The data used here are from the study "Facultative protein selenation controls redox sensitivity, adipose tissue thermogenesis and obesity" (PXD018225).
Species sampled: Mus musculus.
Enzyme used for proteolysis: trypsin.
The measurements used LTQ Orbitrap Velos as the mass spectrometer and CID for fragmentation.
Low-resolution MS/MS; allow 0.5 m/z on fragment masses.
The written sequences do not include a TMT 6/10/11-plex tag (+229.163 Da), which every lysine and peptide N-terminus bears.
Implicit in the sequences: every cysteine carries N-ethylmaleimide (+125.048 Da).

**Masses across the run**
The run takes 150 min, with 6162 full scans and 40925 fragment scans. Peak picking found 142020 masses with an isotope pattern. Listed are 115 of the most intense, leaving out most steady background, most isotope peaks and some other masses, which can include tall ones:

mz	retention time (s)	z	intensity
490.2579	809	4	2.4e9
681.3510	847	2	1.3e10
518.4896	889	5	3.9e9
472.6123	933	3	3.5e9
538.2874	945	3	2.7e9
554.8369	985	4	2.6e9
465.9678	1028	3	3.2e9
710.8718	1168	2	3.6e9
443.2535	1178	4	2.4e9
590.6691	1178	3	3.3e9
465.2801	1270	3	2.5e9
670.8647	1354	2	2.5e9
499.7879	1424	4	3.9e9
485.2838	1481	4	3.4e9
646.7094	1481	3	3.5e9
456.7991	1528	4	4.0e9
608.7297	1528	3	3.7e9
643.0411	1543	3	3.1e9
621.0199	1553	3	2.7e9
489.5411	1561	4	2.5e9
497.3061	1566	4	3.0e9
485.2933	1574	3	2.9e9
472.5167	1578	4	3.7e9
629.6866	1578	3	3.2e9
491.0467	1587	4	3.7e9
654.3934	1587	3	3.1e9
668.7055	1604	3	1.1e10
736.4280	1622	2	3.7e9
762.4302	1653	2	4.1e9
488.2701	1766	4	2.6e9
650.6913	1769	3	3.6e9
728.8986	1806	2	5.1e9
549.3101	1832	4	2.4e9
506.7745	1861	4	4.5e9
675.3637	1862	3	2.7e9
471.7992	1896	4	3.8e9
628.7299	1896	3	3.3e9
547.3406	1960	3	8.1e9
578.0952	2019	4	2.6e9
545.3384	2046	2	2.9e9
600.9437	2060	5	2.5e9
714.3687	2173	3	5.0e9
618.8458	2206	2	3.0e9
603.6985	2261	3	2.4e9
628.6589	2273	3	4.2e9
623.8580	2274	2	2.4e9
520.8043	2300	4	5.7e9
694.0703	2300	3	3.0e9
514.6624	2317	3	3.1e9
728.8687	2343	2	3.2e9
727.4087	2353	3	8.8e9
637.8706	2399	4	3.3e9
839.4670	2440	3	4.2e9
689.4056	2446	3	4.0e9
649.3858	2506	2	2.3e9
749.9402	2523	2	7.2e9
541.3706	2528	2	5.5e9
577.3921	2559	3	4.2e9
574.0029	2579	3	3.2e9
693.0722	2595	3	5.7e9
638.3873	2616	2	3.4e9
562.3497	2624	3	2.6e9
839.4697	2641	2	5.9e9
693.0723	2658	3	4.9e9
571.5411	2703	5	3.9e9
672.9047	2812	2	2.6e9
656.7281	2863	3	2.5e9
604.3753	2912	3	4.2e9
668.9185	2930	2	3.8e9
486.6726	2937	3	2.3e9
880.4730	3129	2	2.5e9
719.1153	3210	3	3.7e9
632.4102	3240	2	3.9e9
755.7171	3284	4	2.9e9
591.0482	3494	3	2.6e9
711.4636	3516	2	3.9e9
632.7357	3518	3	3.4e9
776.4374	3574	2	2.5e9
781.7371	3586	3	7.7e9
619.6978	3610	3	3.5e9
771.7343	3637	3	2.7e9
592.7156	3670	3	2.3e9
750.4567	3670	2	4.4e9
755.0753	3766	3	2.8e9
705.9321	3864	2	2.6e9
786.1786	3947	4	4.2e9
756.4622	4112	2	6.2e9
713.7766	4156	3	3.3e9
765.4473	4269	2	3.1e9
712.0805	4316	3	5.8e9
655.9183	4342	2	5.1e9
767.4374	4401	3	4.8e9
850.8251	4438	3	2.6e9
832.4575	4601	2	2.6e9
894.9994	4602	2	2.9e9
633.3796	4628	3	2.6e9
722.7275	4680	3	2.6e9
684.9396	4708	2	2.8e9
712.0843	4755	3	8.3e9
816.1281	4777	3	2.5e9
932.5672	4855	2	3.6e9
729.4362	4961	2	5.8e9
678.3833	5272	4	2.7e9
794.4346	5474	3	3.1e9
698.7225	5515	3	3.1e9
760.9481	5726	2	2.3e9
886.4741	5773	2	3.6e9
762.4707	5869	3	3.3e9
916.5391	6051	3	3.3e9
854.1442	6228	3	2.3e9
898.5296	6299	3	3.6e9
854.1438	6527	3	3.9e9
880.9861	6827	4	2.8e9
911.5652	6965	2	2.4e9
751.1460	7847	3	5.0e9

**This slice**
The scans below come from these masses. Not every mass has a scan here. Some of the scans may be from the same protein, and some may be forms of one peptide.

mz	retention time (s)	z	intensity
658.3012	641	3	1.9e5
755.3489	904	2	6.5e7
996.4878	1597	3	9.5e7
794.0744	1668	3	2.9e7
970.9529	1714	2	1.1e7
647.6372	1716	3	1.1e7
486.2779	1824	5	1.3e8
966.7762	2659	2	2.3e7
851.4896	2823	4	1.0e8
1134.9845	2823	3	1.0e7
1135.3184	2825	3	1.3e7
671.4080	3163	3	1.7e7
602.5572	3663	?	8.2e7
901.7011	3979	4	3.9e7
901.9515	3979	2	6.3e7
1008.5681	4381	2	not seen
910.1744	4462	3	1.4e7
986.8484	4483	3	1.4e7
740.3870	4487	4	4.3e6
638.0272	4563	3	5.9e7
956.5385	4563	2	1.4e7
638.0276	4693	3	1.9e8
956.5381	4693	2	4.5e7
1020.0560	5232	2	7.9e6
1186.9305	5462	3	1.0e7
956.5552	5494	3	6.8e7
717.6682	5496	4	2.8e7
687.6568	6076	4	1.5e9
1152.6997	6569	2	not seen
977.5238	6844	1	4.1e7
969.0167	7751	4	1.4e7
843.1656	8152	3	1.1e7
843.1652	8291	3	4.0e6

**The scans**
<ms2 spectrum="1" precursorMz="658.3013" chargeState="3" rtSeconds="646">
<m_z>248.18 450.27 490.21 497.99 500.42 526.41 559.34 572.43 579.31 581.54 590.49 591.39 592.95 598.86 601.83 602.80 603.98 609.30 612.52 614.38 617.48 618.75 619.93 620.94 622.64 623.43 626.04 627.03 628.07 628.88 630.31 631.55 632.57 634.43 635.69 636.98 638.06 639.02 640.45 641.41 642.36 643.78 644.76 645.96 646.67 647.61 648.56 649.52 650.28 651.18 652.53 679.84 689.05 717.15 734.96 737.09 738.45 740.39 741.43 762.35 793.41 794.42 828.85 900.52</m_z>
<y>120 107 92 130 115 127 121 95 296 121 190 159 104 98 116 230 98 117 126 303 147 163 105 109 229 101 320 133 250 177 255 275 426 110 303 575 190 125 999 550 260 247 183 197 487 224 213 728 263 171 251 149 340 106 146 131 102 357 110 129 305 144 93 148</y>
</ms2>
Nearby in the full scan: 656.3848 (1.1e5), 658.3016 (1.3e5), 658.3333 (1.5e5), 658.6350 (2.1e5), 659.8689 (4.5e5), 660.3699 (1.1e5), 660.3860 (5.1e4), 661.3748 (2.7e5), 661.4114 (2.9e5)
Sequences that fit:
1. ASTADGDM(+15.99)GETLEQM(+15.99)R - 90%
From: Lysophospholipid acyltransferase 5 (Lpcat3, Q91V01)
Matched peaks: 450.27 -> y3, 490.21 -> y8 2+, 497.99 -> b8 2+, 526.41 -> b9 2+, 579.31 -> y4, 632.57 -> b11-H2O 2+, 649.52 -> y11 2+, 652.53 -> parent-H2O 3+, 689.05 -> b12-H2O 2+, 762.35 -> b13 2+, 793.41 -> y6, 794.42 -> y6 M+1

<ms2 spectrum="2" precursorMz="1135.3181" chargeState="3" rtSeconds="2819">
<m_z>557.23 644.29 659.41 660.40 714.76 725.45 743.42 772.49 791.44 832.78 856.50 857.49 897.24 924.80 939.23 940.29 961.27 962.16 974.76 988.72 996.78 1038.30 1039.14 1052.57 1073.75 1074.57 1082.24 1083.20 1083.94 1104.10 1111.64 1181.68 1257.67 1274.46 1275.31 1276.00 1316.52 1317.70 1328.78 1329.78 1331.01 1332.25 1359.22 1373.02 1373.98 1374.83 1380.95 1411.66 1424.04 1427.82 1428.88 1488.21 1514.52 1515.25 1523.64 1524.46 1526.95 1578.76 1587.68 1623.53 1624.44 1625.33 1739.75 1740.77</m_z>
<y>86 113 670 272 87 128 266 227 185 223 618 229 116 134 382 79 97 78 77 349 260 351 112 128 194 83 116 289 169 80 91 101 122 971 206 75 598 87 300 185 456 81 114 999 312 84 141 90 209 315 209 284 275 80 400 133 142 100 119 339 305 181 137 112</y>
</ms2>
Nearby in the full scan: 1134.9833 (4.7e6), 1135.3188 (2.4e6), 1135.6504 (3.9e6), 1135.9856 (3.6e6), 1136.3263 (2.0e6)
Sequences that fit:
1. QAGASVLPVETEAQEHVVAQKLPGEK picked at isotope +1 - 99%
From: Band 4.1-like protein 2 (Epb41l2, O70318)
Matched peaks: 557.23 -> b4, 644.29 -> b5, 659.41 -> y4, 660.40 -> y4 M+1, 725.45 -> b6-H2O, 743.42 -> b6, 772.49 -> y5, 832.78 -> y11 2+, 856.50 -> b7, 857.49 -> b7 M+1, 897.24 -> y12 2+, 939.23 -> b16 2+, 961.27 -> y13 2+, 988.72 -> b17 2+, 996.78 -> y14 2+, 1038.30 -> b18 2+, 1073.75 -> b19 2+, 1111.64 -> y16 2+, 1181.68 -> b10, 1257.67 -> y7, 1274.46 -> y19 2+, 1316.52 -> b21 2+, 1328.78 -> y8, 1329.78 -> y8 M+1, 1331.01 -> y20 2+, 1373.02 -> b22 2+, 1411.66 -> b12, 1424.04 -> y22 2+, 1427.82 -> y9, 1428.88 -> y9 M+1, 1488.21 -> y24 2+, 1514.52 -> b25 2+ or y25-H2O 2+, 1523.64 -> y25 2+, 1526.95 -> y10, 1739.75 -> b15, 1740.77 -> b15 M+1

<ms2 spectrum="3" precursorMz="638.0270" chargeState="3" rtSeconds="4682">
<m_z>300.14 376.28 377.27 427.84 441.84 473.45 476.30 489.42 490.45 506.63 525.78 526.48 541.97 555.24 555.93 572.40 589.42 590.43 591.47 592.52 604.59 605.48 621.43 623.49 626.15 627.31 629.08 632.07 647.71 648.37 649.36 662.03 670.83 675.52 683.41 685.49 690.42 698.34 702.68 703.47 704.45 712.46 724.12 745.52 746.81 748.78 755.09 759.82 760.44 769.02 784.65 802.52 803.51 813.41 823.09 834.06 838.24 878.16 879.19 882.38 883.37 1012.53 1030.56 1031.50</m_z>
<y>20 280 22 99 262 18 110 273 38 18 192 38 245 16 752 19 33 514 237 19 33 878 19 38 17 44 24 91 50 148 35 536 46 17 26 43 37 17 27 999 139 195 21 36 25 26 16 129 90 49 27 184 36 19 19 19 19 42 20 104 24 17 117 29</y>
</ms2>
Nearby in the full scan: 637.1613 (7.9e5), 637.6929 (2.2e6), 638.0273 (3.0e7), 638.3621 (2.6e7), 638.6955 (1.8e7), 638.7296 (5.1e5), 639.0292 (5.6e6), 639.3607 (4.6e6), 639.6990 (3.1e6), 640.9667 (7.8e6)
Sequences that fit:
1. WTMPHCVLTLK - 99%
From: Lysophospholipid acyltransferase 5 (Lpcat3, Q91V01)
Matched peaks: 376.28 -> y1, 377.27 -> y1 M+1, 441.84 -> b5 2+, 489.42 -> y2, 490.45 -> y2 M+1, 555.93 -> b6 2+, 590.43 -> y3, 591.47 -> y3 M+1, 605.48 -> b7 2+, 632.07 -> parent-H2O 3+, 648.37 -> b3, 649.36 -> b3 M+1, 662.03 -> b8 2+, 685.49 -> y4-H2O, 703.47 -> y4, 704.45 -> y4 M+1, 712.46 -> b9 2+, 745.52 -> b4, 759.82 -> b10-H2O 2+, 769.02 -> b10 2+, 802.52 -> y5, 803.51 -> y5 M+1, 882.38 -> b5, 883.37 -> b5 M+1, 1030.56 -> y6, 1031.50 -> y6 M+1

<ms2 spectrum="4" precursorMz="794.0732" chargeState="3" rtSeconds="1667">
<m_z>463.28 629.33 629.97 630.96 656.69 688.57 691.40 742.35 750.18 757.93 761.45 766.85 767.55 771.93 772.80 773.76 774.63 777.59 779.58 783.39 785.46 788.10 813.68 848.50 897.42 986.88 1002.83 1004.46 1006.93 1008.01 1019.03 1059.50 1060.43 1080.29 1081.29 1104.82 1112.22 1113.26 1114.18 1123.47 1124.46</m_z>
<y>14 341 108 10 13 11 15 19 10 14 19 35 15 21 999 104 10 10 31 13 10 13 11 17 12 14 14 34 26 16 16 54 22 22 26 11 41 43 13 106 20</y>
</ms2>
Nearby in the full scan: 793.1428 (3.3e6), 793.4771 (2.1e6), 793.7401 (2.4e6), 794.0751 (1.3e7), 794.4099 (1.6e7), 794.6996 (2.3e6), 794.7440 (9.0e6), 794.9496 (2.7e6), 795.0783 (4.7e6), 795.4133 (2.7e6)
Sequences that fit:
1. NFM(+15.99)ASTPEPRPSEWEK - 30%
2. none of these - 70%
From: Band 4.1-like protein 2 (Epb41l2, O70318), if the peptide is right
Matched peaks: 629.33 -> y8 2+, 771.93 -> b12-H2O 2+, 1004.46 -> y6, 1123.47 -> b8, 1124.46 -> b8 M+1

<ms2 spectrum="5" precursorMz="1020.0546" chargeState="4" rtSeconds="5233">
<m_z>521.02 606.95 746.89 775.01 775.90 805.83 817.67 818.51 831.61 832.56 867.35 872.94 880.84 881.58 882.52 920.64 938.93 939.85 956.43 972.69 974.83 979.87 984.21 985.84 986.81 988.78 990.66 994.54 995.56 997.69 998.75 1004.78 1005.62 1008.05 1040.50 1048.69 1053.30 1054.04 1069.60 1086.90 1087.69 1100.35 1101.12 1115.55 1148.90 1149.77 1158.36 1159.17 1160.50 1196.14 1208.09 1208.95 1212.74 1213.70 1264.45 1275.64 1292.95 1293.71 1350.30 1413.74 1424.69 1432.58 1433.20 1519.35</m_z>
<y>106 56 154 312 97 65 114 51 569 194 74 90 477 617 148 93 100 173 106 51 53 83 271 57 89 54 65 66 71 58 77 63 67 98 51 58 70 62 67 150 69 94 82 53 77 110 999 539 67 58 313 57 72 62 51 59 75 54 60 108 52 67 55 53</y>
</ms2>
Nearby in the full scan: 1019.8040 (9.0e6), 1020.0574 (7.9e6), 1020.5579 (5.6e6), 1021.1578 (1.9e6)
Sequences that fit: not identified

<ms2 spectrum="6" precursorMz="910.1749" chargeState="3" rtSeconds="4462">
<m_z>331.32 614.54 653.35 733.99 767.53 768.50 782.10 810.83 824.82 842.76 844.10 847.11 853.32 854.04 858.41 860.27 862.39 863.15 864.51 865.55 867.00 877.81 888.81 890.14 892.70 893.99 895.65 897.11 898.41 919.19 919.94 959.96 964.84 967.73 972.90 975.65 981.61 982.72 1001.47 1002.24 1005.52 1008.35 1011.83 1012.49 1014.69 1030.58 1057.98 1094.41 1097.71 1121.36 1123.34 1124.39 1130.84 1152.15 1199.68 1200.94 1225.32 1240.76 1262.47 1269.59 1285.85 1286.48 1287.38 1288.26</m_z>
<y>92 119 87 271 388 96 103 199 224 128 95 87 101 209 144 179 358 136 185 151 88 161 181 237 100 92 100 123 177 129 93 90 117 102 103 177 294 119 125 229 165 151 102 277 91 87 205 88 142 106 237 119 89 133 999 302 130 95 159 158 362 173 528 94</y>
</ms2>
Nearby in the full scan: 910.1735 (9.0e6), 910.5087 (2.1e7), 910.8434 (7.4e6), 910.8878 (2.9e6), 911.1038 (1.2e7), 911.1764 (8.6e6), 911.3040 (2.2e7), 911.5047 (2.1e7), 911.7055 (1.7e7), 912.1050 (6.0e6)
Sequences that fit:
1. TPWLYDQEGGVEKPFFK - 99%
From: Pericentriolar material 1 protein (Pcm1, Q9R0L6)
Matched peaks: 331.32 -> b1, 653.35 -> y3-NH3, 733.99 -> y9 2+, 767.53 -> y4, 768.50 -> y4 M+1, 862.39 -> y11 2+, 919.94 -> y12 2+, 981.61 -> b13 2+, 1001.47 -> y13 2+, 1005.52 -> b6, 1057.98 -> y14 2+, 1199.68 -> y16 2+, 1262.47 -> b8

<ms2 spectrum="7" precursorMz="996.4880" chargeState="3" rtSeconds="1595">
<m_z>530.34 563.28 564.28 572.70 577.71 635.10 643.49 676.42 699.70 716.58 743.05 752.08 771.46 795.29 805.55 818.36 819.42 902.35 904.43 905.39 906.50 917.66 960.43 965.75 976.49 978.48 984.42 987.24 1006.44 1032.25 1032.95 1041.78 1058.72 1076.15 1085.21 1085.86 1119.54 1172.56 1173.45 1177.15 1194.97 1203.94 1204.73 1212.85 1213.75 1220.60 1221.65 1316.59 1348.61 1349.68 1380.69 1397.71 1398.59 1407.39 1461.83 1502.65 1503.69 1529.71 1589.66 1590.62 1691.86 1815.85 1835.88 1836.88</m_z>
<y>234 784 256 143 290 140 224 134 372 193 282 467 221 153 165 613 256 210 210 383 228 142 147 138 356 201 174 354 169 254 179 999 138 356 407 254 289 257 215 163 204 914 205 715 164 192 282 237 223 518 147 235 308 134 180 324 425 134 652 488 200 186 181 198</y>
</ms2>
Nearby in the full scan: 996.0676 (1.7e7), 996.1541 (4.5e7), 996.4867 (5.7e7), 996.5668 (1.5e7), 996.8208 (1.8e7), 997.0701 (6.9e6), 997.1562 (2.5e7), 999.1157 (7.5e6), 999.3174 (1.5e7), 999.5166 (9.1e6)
Sequences that fit:
1. DEAANTAGGGASEAASPQPVASPSAPGFSR picked at isotope +1 - 90%
From: Kelch domain-containing protein 7A (Klhdc7a, A2APT9)
Matched peaks: 563.28 -> y5, 564.28 -> y5 M+1, 572.70 -> b11 2+, 743.05 -> y15 2+ or b15-H2O 2+, 752.08 -> b15 2+, 795.29 -> b16 2+, 818.36 -> y8, 819.42 -> y8 M+1, 902.35 -> b7, 905.39 -> y9, 906.50 -> y9 M+1, 976.49 -> y10, 1041.78 -> b21 2+, 1076.15 -> b22-H2O 2+, 1085.21 -> b22 2+, 1172.56 -> y12, 1173.45 -> y12 M+1, 1177.15 -> b24 2+ or y26-H2O 2+, 1212.85 -> b25 2+, 1221.65 -> y27 2+, 1380.69 -> y14-NH3, 1397.71 -> y14, 1502.65 -> b15, 1589.66 -> b16, 1590.62 -> b16 M+1

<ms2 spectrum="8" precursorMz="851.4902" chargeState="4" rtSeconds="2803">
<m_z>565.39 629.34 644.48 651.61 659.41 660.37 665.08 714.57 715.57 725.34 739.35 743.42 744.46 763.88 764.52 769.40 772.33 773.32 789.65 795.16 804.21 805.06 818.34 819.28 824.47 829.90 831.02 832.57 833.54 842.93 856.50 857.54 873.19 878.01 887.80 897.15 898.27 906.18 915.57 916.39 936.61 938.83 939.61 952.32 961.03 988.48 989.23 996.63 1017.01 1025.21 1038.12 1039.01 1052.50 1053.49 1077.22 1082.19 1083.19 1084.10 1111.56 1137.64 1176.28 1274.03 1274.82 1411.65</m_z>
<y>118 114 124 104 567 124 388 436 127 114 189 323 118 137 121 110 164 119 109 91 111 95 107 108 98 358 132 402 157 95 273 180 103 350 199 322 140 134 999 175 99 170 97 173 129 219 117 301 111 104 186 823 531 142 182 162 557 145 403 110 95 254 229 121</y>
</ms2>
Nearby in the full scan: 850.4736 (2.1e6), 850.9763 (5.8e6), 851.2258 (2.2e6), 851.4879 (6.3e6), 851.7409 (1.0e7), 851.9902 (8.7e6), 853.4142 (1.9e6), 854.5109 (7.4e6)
Sequences that fit:
1. QAGASVLPVETEAQEHVVAQKLPGEK - 99%
From: Band 4.1-like protein 2 (Epb41l2, O70318)
Matched peaks: 565.39 -> y6 2+, 644.48 -> b5, 659.41 -> y4, 660.37 -> y4 M+1, 665.08 -> y14 3+ or y8 2+, 714.57 -> y9 2+, 725.34 -> b6-H2O, 743.42 -> b6, 744.46 -> b6 M+1, 772.33 -> y5, 832.57 -> y11 2+, 856.50 -> b7, 857.54 -> b7 M+1, 878.01 -> b21 3+, 897.15 -> y12 2+, 915.57 -> b22 3+, 936.61 -> b8-NH3, 961.03 -> y13 2+, 988.48 -> b17 2+, 996.63 -> y14 2+, 1038.12 -> b18 2+, 1052.50 -> b9, 1053.49 -> b9 M+1, 1111.56 -> y16 2+, 1137.64 -> b20 2+, 1176.28 -> y17 2+, 1411.65 -> b12

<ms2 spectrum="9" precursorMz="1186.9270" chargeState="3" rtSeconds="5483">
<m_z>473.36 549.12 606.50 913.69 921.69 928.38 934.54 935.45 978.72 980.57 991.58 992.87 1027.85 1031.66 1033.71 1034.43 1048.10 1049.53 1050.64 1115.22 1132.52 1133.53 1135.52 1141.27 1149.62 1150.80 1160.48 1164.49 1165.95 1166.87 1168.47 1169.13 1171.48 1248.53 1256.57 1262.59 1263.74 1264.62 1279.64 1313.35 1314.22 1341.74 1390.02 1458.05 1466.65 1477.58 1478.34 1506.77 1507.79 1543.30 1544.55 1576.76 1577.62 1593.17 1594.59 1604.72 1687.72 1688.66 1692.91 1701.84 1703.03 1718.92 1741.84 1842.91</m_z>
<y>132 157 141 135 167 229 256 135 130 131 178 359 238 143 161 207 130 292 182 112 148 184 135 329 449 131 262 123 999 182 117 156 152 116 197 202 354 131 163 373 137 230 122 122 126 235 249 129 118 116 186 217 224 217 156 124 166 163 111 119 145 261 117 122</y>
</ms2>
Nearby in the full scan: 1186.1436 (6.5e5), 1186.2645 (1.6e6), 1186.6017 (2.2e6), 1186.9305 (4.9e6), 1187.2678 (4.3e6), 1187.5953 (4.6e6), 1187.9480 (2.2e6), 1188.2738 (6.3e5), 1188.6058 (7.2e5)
Sequences that fit:
1. GADINYANVDGLTALHQACIDDNVDMVK - 99%
From: Protein phosphatase 1 regulatory subunit 12A (Ppp1r12a, Q9DBR7)
Matched peaks: 473.36 -> b3, 606.50 -> y3, 921.69 -> y13 2+, 934.54 -> y6, 935.45 -> y6 M+1, 1027.85 -> b18 2+, 1049.53 -> y7, 1050.64 -> y7 M+1, 1132.52 -> b19-H2O 2+, 1141.27 -> b19 2+, 1164.49 -> y8, 1256.57 -> y20 2+, 1262.59 -> b10, 1313.35 -> y21 2+ or b22 2+, 1478.34 -> y24-H2O 2+, 1576.76 -> y11, 1577.62 -> y11 M+1, 1604.72 -> b14

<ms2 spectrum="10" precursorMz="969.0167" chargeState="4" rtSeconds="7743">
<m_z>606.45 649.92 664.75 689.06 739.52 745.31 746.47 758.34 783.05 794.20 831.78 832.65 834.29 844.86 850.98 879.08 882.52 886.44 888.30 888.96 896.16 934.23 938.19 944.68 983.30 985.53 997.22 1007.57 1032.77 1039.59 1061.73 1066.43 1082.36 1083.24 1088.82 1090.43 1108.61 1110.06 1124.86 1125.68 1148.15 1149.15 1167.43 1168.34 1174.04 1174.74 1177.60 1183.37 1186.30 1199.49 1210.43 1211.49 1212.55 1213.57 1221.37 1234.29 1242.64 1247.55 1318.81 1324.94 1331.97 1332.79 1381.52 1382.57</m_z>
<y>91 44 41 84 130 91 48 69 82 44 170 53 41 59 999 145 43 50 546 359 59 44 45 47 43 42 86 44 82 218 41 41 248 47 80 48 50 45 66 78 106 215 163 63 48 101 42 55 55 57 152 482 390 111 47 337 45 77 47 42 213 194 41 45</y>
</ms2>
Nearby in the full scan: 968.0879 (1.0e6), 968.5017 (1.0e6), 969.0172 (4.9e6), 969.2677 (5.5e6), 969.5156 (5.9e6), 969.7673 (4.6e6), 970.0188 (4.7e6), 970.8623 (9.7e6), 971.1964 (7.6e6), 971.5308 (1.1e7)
Sequences that fit:
1. LCTLAHQLHAAYSSLVTSLQGLPEVQQQAGQAR - 90%
From: Perilipin-4 (Plin4, O88492)
Matched peaks: 606.45 -> y11 2+, 758.34 -> y7, 831.78 -> b20 3+, 886.44 -> y8, 888.30 -> b22 3+, 985.53 -> y9, 1039.59 -> b26 3+, 1082.36 -> b17 2+ or b27 3+, 1167.43 -> b30 3+, 1211.49 -> y11, 1212.55 -> y11 M+1, 1331.97 -> b22 2+

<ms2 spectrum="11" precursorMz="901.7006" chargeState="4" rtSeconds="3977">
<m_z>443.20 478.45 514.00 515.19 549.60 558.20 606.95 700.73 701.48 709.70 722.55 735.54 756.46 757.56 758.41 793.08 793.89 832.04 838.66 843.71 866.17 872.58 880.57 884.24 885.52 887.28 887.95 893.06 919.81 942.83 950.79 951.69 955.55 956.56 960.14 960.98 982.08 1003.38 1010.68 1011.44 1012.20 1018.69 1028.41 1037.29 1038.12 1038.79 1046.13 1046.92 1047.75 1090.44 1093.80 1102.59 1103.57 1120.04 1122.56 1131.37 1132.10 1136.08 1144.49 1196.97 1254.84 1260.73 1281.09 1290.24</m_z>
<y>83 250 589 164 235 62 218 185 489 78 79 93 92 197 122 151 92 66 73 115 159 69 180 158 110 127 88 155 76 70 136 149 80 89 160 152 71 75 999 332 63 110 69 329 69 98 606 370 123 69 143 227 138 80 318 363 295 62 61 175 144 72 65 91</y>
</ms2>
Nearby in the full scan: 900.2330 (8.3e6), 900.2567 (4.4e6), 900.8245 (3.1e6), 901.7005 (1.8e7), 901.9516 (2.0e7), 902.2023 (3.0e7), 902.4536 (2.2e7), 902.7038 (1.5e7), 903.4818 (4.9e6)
Sequences that fit:
1. GEAGVLQAAADMGLATQQQEGATNASHTFSSVAR - 90%
From: Kelch domain-containing protein 7A (Klhdc7a, A2APT9)
Matched peaks: 514.00 -> b9 2+, 735.54 -> y21 3+, 756.46 -> b6, 832.04 -> y16 2+, 955.55 -> b8, 960.14 -> y18 2+, 1010.68 -> y19 2+, 1046.13 -> y20 2+, 1102.59 -> y21 2+, 1131.37 -> y22 2+, 1196.97 -> y23 2+, 1260.73 -> y12-NH3

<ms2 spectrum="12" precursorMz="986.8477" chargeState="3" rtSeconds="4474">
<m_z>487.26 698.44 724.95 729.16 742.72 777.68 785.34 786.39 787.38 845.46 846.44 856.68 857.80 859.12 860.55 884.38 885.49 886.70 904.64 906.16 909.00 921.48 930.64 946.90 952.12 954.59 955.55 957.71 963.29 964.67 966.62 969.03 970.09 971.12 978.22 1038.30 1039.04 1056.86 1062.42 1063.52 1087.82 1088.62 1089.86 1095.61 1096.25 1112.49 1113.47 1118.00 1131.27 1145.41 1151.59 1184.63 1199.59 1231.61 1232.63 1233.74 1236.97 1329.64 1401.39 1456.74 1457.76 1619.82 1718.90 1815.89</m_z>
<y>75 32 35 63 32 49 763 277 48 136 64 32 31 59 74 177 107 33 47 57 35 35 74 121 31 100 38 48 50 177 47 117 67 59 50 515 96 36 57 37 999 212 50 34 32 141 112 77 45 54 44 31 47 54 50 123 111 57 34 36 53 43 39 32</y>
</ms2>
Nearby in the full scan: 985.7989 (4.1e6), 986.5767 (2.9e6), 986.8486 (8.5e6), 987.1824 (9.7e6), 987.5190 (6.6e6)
Sequences that fit:
1. AANPDFPAVSSGIYVQEVVPNSPSQR - 90%
From: Serine protease HTRA3 (Htra3, Q9D236)
Matched peaks: 487.26 -> y4, 698.44 -> b5, 785.34 -> y7, 786.39 -> y7 M+1, 845.46 -> b6, 846.44 -> b6 M+1, 884.38 -> y8, 885.49 -> y8 M+1, 964.67 -> y18-H2O 2+, 1038.30 -> b18 2+, 1087.82 -> b19 2+, 1112.49 -> y10 or b9, 1131.27 -> y21 2+, 1199.59 -> b10, 1236.97 -> y23 2+ or b22 2+, 1329.64 -> y25 2+, 1456.74 -> b13, 1619.82 -> b14, 1718.90 -> b15

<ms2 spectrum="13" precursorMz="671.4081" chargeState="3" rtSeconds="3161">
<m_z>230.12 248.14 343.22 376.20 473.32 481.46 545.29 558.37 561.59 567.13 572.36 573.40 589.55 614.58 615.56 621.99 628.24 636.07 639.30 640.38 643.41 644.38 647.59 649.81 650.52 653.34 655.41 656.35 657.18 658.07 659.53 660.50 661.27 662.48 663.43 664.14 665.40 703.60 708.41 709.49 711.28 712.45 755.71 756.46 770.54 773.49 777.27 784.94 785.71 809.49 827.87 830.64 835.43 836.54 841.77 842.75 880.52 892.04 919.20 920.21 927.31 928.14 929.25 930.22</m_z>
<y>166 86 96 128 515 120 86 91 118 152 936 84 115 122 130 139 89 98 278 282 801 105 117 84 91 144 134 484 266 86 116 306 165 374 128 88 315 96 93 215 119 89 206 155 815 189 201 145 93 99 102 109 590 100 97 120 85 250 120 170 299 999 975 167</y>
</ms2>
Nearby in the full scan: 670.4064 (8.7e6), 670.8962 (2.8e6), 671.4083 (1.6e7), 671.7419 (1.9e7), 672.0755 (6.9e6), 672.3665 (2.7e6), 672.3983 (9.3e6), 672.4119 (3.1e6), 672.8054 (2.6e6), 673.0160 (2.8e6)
Sequences that fit:
1. LTFAFNQMKPK - 99%
From: Transient receptor potential cation channel subfamily M member 7 (Trpm7, Q923J1)
Matched peaks: 343.22 -> b1, 376.20 -> y1, 473.32 -> y2, 545.29 -> y5 2+, 662.48 -> b4, 663.43 -> b4 M+1, 665.40 -> parent-H2O 3+, 770.54 -> b9 2+, 784.94 -> y9 2+, 809.49 -> b5, 830.64 -> y3, 835.43 -> y10 2+

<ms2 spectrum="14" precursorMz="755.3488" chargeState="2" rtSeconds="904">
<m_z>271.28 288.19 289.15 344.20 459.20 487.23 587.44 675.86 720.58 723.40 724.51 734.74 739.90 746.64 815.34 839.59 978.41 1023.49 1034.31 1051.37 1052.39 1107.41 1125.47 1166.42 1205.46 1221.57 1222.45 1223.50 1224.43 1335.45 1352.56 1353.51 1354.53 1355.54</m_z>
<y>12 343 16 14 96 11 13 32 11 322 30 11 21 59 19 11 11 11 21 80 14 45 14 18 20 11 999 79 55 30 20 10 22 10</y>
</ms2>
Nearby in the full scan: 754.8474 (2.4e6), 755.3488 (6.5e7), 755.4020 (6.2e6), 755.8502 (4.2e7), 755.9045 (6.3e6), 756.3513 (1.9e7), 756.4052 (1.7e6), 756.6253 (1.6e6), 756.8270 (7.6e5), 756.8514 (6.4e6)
Sequences that fit:
1. NDQCYEDIR - 99%
From: Coronin-1B (Coro1b, Q9WUM3)
Matched peaks: 288.19 -> y2, 344.20 -> b1, 459.20 -> b2, 815.34 -> b4, 978.41 -> b5, 1034.31 -> y7-NH3, 1051.37 -> y7, 1052.39 -> y7 M+1, 1107.41 -> b6, 1205.46 -> b7-NH3, 1222.45 -> b7, 1223.50 -> b7 M+1, 1335.45 -> b8

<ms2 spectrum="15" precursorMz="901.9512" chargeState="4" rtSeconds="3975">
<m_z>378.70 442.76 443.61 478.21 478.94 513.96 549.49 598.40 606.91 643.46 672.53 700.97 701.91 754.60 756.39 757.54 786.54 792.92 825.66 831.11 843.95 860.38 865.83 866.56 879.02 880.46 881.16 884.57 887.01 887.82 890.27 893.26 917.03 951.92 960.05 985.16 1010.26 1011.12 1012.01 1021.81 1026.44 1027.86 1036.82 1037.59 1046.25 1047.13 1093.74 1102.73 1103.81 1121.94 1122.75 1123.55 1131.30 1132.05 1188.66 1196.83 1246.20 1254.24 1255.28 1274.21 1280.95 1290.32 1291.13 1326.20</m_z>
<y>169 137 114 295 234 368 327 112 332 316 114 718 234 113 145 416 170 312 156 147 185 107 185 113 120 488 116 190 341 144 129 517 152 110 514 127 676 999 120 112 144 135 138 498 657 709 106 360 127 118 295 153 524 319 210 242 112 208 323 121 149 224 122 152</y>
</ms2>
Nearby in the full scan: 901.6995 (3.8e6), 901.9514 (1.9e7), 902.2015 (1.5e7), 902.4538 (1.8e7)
Sequences that fit:
1. GEAGVLQAAADMGLATQQQEGATNASHTFSSVAR picked at isotope +1 - 90%
From: Kelch domain-containing protein 7A (Klhdc7a, A2APT9)
Matched peaks: 643.46 -> b5, 754.60 -> y22 3+, 756.39 -> b6, 860.38 -> y25 3+, 866.56 -> b7-H2O, 884.57 -> b7, 960.05 -> y18 2+, 1010.26 -> y19 2+, 1026.44 -> b9 or b19-H2O 2+, 1046.25 -> y20 2+, 1102.73 -> y21 2+, 1131.30 -> y22 2+, 1196.83 -> y23 2+, 1254.24 -> y24 2+

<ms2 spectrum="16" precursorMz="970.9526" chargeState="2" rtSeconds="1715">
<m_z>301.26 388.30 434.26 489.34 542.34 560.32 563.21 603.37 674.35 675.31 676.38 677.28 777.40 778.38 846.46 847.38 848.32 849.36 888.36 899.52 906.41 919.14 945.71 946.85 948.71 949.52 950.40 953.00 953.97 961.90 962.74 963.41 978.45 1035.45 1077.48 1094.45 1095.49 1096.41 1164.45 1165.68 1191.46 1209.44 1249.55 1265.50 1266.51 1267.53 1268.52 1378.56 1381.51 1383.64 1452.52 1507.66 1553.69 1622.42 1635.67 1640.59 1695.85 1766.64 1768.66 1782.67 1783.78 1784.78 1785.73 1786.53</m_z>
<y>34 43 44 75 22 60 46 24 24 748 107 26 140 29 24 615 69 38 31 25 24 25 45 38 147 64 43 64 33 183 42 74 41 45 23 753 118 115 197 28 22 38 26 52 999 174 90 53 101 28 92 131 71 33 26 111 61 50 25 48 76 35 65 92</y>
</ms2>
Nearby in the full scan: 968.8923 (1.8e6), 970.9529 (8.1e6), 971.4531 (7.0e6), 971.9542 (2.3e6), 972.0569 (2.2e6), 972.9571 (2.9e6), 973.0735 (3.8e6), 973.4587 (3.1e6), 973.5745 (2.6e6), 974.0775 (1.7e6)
Sequences that fit:
1. ASTADGDMGETLEQMR - 99%
From: Lysophospholipid acyltransferase 5 (Lpcat3, Q91V01)
Matched peaks: 301.26 -> b1, 388.30 -> b2, 434.26 -> y3, 489.34 -> b3, 542.34 -> b4-H2O, 560.32 -> b4, 563.21 -> y4, 675.31 -> b5, 777.40 -> y6, 778.38 -> y6 M+1, 847.38 -> b7, 848.32 -> b7 M+1, 888.36 -> y7-H2O, 906.41 -> y7, 961.90 -> parent-H2O 2+, 963.41 -> y8, 978.45 -> b8, 1035.45 -> b9, 1077.48 -> y9-NH3, 1094.45 -> y9, 1095.49 -> y9 M+1, 1164.45 -> b10, 1191.46 -> y10-H2O, 1209.44 -> y10, 1249.55 -> y11-NH3, 1265.50 -> b11, 1266.51 -> y11, 1267.53 -> y11 M+1, 1378.56 -> b12, 1381.51 -> y12, 1452.52 -> y13, 1507.66 -> b13, 1553.69 -> y14, 1635.67 -> b14, 1640.59 -> y15, 1766.64 -> b15

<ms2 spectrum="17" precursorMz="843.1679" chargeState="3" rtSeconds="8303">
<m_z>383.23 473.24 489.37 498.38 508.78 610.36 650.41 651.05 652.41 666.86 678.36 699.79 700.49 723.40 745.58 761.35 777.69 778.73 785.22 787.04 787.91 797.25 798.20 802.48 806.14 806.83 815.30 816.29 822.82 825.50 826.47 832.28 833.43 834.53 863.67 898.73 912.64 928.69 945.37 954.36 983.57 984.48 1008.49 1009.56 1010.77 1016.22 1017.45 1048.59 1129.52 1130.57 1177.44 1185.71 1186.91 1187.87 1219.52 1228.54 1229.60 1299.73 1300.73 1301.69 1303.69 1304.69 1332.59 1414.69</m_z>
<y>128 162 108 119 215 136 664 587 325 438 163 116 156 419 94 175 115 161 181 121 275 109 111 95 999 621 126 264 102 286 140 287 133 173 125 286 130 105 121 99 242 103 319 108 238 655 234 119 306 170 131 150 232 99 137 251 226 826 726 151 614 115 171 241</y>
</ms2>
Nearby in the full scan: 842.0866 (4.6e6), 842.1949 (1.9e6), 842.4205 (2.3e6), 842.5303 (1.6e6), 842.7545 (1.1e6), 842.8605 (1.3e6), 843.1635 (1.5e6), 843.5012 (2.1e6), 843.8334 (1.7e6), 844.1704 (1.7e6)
Sequences that fit:
1. DCTSALALVPFSIKPLLR - 90%
From: Mitochondrial import receptor subunit TOM34 (Tomm34, Q9CYG7)
Matched peaks: 383.23 -> y3-H2O, 498.38 -> y4, 650.41 -> y9 2+, 652.41 -> y16 3+, 699.79 -> y10 2+, 761.35 -> b4, 832.28 -> b5, 833.43 -> b5 M+1, 945.37 -> b6, 1129.52 -> b8, 1130.57 -> b8 M+1, 1177.44 -> b17 2+, 1185.71 -> y8-NH3, 1228.54 -> b9, 1229.60 -> b9 M+1, 1299.73 -> y9, 1300.73 -> y9 M+1

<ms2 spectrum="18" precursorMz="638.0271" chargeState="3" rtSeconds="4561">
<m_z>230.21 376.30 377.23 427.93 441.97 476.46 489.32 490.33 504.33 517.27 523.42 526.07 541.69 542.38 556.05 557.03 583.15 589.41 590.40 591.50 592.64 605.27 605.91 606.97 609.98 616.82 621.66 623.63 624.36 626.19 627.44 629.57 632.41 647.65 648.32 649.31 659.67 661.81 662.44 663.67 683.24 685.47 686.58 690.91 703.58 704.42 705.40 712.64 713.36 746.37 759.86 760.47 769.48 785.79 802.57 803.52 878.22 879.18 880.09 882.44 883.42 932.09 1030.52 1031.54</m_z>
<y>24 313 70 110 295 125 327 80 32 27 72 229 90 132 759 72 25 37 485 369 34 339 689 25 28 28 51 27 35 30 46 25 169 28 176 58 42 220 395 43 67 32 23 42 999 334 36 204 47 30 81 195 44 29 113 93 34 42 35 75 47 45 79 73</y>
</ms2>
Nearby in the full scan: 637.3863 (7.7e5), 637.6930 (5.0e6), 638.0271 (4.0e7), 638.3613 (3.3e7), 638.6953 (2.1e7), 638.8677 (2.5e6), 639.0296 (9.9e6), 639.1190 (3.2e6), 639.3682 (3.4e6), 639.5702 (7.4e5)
The same precursor as scan 3, but 2 min earlier. The peaks in common include that scan's b8 2+, b9 2+, y1, y2, y3, y4, y5 and y6.
Sequences that fit:
1. WTMPHCVLTLK - 99%
From: Lysophospholipid acyltransferase 5 (Lpcat3, Q91V01)
Matched peaks: 376.30 -> y1, 377.23 -> y1 M+1, 441.97 -> b5 2+, 489.32 -> y2, 490.33 -> y2 M+1, 517.27 -> b2, 556.05 -> b6 2+, 590.40 -> y3, 605.27 -> b7 2+, 648.32 -> b3, 649.31 -> b3 M+1, 661.81 -> b8 2+, 685.47 -> y4-H2O, 703.58 -> y4, 704.42 -> y4 M+1, 712.64 -> b9 2+, 759.86 -> b10-H2O 2+, 802.57 -> y5, 882.44 -> b5, 883.42 -> b5 M+1, 1030.52 -> y6

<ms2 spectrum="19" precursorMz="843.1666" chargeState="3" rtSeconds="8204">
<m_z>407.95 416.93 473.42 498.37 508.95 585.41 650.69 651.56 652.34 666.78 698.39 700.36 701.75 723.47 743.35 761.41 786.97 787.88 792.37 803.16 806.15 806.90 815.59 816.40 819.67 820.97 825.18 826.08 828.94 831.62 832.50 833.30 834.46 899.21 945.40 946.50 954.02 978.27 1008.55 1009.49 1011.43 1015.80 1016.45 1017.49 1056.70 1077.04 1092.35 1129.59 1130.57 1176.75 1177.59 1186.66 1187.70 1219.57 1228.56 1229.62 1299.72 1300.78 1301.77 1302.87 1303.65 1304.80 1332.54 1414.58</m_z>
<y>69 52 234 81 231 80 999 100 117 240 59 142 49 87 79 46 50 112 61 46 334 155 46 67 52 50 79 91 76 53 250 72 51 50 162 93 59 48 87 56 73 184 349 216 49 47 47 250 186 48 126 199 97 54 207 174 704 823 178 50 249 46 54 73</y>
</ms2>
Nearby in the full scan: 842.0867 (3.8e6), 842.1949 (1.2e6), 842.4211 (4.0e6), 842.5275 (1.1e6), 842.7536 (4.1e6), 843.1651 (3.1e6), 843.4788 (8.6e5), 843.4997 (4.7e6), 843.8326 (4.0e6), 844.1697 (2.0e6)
The same precursor as scan 17, but 2 min earlier. The peaks in common include that scan's b6, b8, b9, b17 2+, y4, y9, y9 2+ and y16 3+.
Sequences that fit:
1. DCTSALALVPFSIKPLLR - 99%
From: Mitochondrial import receptor subunit TOM34 (Tomm34, Q9CYG7)
Matched peaks: 473.42 -> b6 2+, 498.37 -> y4, 508.95 -> b7 2+, 650.69 -> y9 2+, 652.34 -> y16 3+, 700.36 -> y10 2+, 743.35 -> b4-H2O, 761.41 -> b4, 945.40 -> b6, 946.50 -> b6 M+1, 978.27 -> y16 2+, 1015.80 -> b14 2+, 1016.45 -> b7, 1017.49 -> b7 M+1, 1092.35 -> y17 2+, 1129.59 -> b8, 1130.57 -> b8 M+1, 1177.59 -> b17 2+, 1228.56 -> b9, 1229.62 -> b9 M+1, 1299.72 -> y9

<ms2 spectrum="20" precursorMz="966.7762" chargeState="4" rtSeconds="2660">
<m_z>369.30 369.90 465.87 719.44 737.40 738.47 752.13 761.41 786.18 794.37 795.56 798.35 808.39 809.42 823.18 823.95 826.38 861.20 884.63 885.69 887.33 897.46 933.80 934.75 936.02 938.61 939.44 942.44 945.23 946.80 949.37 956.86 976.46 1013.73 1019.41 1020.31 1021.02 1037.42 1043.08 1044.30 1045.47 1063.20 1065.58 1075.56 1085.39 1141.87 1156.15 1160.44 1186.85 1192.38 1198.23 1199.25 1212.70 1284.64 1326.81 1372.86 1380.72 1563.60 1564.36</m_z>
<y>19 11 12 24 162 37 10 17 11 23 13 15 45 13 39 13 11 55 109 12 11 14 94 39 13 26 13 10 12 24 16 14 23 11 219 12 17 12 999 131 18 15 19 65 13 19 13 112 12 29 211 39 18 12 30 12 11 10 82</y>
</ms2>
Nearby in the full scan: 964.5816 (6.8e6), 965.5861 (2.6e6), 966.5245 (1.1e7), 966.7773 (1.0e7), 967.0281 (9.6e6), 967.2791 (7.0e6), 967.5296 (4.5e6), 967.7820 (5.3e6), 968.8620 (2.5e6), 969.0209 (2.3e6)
Sequences that fit:
1. NNKDHKAENETEALGQLAFQEAPPGTLPR picked at isotope +1 - 50%
2. NNKDHKAEN(+0.98)ETEALGQLAFQEAPPGTLPR - 10%
3. NN(+0.98)KDHKAENETEALGQLAFQEAPPGTLPR - 10%
4. N(+0.98)NKDHKAENETEALGQLAFQEAPPGTLPR - 10%
5. none of these - 20%
From: Kelch domain-containing protein 7A (Klhdc7a, A2APT9), if the peptide is right
Matched peaks (top candidate): 719.44 -> y7-H2O, 737.40 -> y7, 738.47 -> y7 M+1, 808.39 -> y8, 809.42 -> y8 M+1, 823.18 -> b16 3+, 884.63 -> b18 3+, 933.80 -> b19 3+, 1019.41 -> b21 3+, 1043.08 -> b22 3+, 1075.56 -> b23 3+, 1160.44 -> b26 3+, 1198.23 -> b27 3+

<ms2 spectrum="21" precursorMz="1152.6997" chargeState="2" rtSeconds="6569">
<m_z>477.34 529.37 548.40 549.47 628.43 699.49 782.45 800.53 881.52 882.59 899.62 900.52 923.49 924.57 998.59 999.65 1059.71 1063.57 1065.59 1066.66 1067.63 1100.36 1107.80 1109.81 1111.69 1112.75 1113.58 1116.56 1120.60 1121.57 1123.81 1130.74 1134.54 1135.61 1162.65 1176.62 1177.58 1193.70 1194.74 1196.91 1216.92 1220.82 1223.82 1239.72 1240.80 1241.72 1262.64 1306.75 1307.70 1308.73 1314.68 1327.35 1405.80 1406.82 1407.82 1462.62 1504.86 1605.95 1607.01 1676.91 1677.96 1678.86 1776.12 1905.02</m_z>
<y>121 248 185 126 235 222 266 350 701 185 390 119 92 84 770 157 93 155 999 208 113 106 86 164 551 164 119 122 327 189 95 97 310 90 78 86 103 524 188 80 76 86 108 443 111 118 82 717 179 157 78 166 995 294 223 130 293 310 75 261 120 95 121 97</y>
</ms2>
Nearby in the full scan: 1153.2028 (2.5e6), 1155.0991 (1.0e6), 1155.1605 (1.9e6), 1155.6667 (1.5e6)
Sequences that fit:
1. AVEVATVVIQPTALQLAVPR - 90%
From: Prostaglandin F2 receptor negative regulator (Ptgfrn, Q9WV91)
Matched peaks: 529.37 -> b3, 628.43 -> b4, 699.49 -> b5, 782.45 -> b6-H2O, 800.53 -> b6, 881.52 -> b7-H2O, 882.59 -> b7-H2O M+1, 899.62 -> b7, 900.52 -> b7 M+1, 998.59 -> b8, 999.65 -> b8 M+1, 1065.59 -> y10, 1066.66 -> y10 M+1, 1111.69 -> b9, 1112.75 -> b9 M+1, 1176.62 -> y11-NH3, 1193.70 -> y11, 1194.74 -> y11 M+1, 1239.72 -> b10, 1240.80 -> b10 M+1, 1306.75 -> y12, 1307.70 -> y12 M+1, 1405.80 -> y13, 1406.82 -> y13 M+1, 1504.86 -> y14, 1605.95 -> y15, 1607.01 -> y15 M+1, 1676.91 -> y16, 1677.96 -> y16 M+1, 1776.12 -> y17, 1905.02 -> y18

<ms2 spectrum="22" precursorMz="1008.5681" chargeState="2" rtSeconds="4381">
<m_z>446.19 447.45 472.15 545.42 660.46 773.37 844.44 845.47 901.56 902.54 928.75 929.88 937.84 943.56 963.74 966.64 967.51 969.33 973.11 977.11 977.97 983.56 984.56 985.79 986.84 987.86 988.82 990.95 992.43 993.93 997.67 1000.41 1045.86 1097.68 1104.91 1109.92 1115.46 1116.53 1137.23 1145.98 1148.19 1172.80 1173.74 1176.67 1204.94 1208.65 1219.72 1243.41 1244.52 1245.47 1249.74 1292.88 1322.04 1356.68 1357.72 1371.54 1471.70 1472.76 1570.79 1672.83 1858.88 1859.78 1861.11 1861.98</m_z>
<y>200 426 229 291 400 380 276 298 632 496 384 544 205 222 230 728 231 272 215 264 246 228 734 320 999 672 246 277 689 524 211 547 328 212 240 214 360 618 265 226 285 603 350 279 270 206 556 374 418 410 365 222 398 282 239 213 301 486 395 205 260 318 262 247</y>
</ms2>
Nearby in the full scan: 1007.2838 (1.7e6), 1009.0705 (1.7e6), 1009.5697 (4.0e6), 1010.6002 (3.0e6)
Sequences that fit:
1. DTVCAGLTGAINVAK - 99%
From: Perilipin-4 (Plin4, O88492)
Matched peaks: 446.19 -> b2, 447.45 -> y2, 545.42 -> b3, 660.46 -> y4, 773.37 -> b4 or y5, 844.44 -> b5 or y6, 901.56 -> y7, 1000.41 -> parent-NH3 2+, 1097.68 -> y9-H2O or b8-H2O, 1115.46 -> b8 or y9, 1172.80 -> y10, 1173.74 -> y10 M+1, 1243.41 -> b10 or y11, 1356.68 -> b11, 1357.72 -> b11 M+1, 1471.70 -> y12, 1570.79 -> y13

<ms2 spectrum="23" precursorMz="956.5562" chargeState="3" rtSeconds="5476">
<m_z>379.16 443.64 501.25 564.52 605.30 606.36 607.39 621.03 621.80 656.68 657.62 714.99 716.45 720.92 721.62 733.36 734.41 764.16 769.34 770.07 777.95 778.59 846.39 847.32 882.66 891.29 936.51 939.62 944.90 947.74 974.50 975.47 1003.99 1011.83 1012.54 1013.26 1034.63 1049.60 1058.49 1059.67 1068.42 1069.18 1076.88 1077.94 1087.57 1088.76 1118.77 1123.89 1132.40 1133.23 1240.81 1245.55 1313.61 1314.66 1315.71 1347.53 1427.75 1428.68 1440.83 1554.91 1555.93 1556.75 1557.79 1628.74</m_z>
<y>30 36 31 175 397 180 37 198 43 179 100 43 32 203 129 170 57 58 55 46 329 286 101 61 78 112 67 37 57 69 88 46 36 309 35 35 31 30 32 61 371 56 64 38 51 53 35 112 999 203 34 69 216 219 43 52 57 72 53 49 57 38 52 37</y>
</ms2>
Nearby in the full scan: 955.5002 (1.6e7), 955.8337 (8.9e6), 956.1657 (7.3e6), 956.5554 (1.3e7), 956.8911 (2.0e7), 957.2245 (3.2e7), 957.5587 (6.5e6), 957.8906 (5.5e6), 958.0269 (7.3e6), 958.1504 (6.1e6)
Sequences that fit:
1. KVSLLQIAENPELQLQPEGFR - 99%
From: Kelch domain-containing protein 7A (Klhdc7a, A2APT9)
Matched peaks: 379.16 -> y3, 564.52 -> b6 2+, 605.30 -> y5, 606.36 -> y5 M+1, 621.03 -> b7 2+, 656.68 -> b8 2+, 720.92 -> b9 2+, 733.36 -> y6, 734.41 -> y6 M+1, 777.95 -> b10 2+, 846.39 -> y7, 847.32 -> y7 M+1, 891.29 -> b12 2+, 947.74 -> b13 2+, 974.50 -> y8, 975.47 -> y8 M+1, 1011.83 -> b14 2+, 1068.42 -> b15 2+, 1087.57 -> y9, 1123.89 -> b16-NH3 2+, 1132.40 -> b16 2+, 1240.81 -> b7, 1313.61 -> y11, 1314.66 -> y11 M+1, 1427.75 -> y12, 1440.83 -> b9, 1554.91 -> b10, 1555.93 -> b10 M+1

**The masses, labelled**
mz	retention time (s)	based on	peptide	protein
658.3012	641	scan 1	ASTADGDM(+15.99)GETLEQM(+15.99)R	Lpcat3
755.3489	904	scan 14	NDQCYEDIR	Coro1b
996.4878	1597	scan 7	DEAANTAGGGASEAASPQPVASPSAPGFSR picked at isotope +1	Klhdc7a
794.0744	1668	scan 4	NFM(+15.99)ASTPEPRPSEWEK (only a guess)	Epb41l2, if the peptide is right
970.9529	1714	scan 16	ASTADGDMGETLEQMR	Lpcat3
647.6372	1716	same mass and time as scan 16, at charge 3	ASTADGDMGETLEQMR	Lpcat3
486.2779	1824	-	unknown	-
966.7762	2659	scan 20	NNKDHKAENETEALGQLAFQEAPPGTLPR picked at isotope +1 (uncertain)	Klhdc7a, if the peptide is right
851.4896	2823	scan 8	QAGASVLPVETEAQEHVVAQKLPGEK	Epb41l2
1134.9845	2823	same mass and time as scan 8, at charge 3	QAGASVLPVETEAQEHVVAQKLPGEK	Epb41l2
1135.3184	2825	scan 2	QAGASVLPVETEAQEHVVAQKLPGEK picked at isotope +1	Epb41l2
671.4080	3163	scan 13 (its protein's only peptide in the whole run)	LTFAFNQMKPK	Trpm7 (rests on one peptide)
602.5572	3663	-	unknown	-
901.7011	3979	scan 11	GEAGVLQAAADMGLATQQQEGATNASHTFSSVAR	Klhdc7a
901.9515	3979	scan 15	GEAGVLQAAADMGLATQQQEGATNASHTFSSVAR picked at isotope +1	Klhdc7a
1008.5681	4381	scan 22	DTVCAGLTGAINVAK	Plin4
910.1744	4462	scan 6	TPWLYDQEGGVEKPFFK	Pcm1
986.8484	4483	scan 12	AANPDFPAVSSGIYVQEVVPNSPSQR	Htra3
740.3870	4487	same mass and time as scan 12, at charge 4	AANPDFPAVSSGIYVQEVVPNSPSQR	Htra3
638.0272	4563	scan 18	WTMPHCVLTLK	Lpcat3
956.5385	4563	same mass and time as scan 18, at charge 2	WTMPHCVLTLK	Lpcat3
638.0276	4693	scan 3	WTMPHCVLTLK	Lpcat3
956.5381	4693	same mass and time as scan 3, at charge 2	WTMPHCVLTLK	Lpcat3
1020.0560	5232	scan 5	unknown	-
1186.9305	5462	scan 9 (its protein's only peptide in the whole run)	GADINYANVDGLTALHQACIDDNVDMVK	Ppp1r12a (rests on one peptide)
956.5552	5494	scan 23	KVSLLQIAENPELQLQPEGFR	Klhdc7a
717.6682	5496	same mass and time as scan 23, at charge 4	KVSLLQIAENPELQLQPEGFR	Klhdc7a
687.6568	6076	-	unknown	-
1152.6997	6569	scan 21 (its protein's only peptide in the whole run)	AVEVATVVIQPTALQLAVPR	Ptgfrn (rests on one peptide)
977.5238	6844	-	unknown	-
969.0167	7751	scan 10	LCTLAHQLHAAYSSLVTSLQGLPEVQQQAGQAR	Plin4
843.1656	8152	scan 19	DCTSALALVPFSIKPLLR	Tomm34
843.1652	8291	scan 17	DCTSALALVPFSIKPLLR	Tomm34

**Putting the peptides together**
- Scans 1, 3, 16 and 18: 2 peptides of Lysophospholipid acyltransferase 5 (Lpcat3, Q91V01). These scans cover residues 2-17 and 141-151 of its 487 residues.
- Scans 7, 11, 15 and 23: 3 peptides of Kelch domain-containing protein 7A (Klhdc7a, A2APT9). These scans cover residues 233-266 and 329-379 of its 773 residues. Scan 20 may belong here too.
- Scans 10 and 22: 2 peptides of Perilipin-4 (Plin4, O88492). These scans cover residues 396-410 and 1306-1338 of its 1403 residues.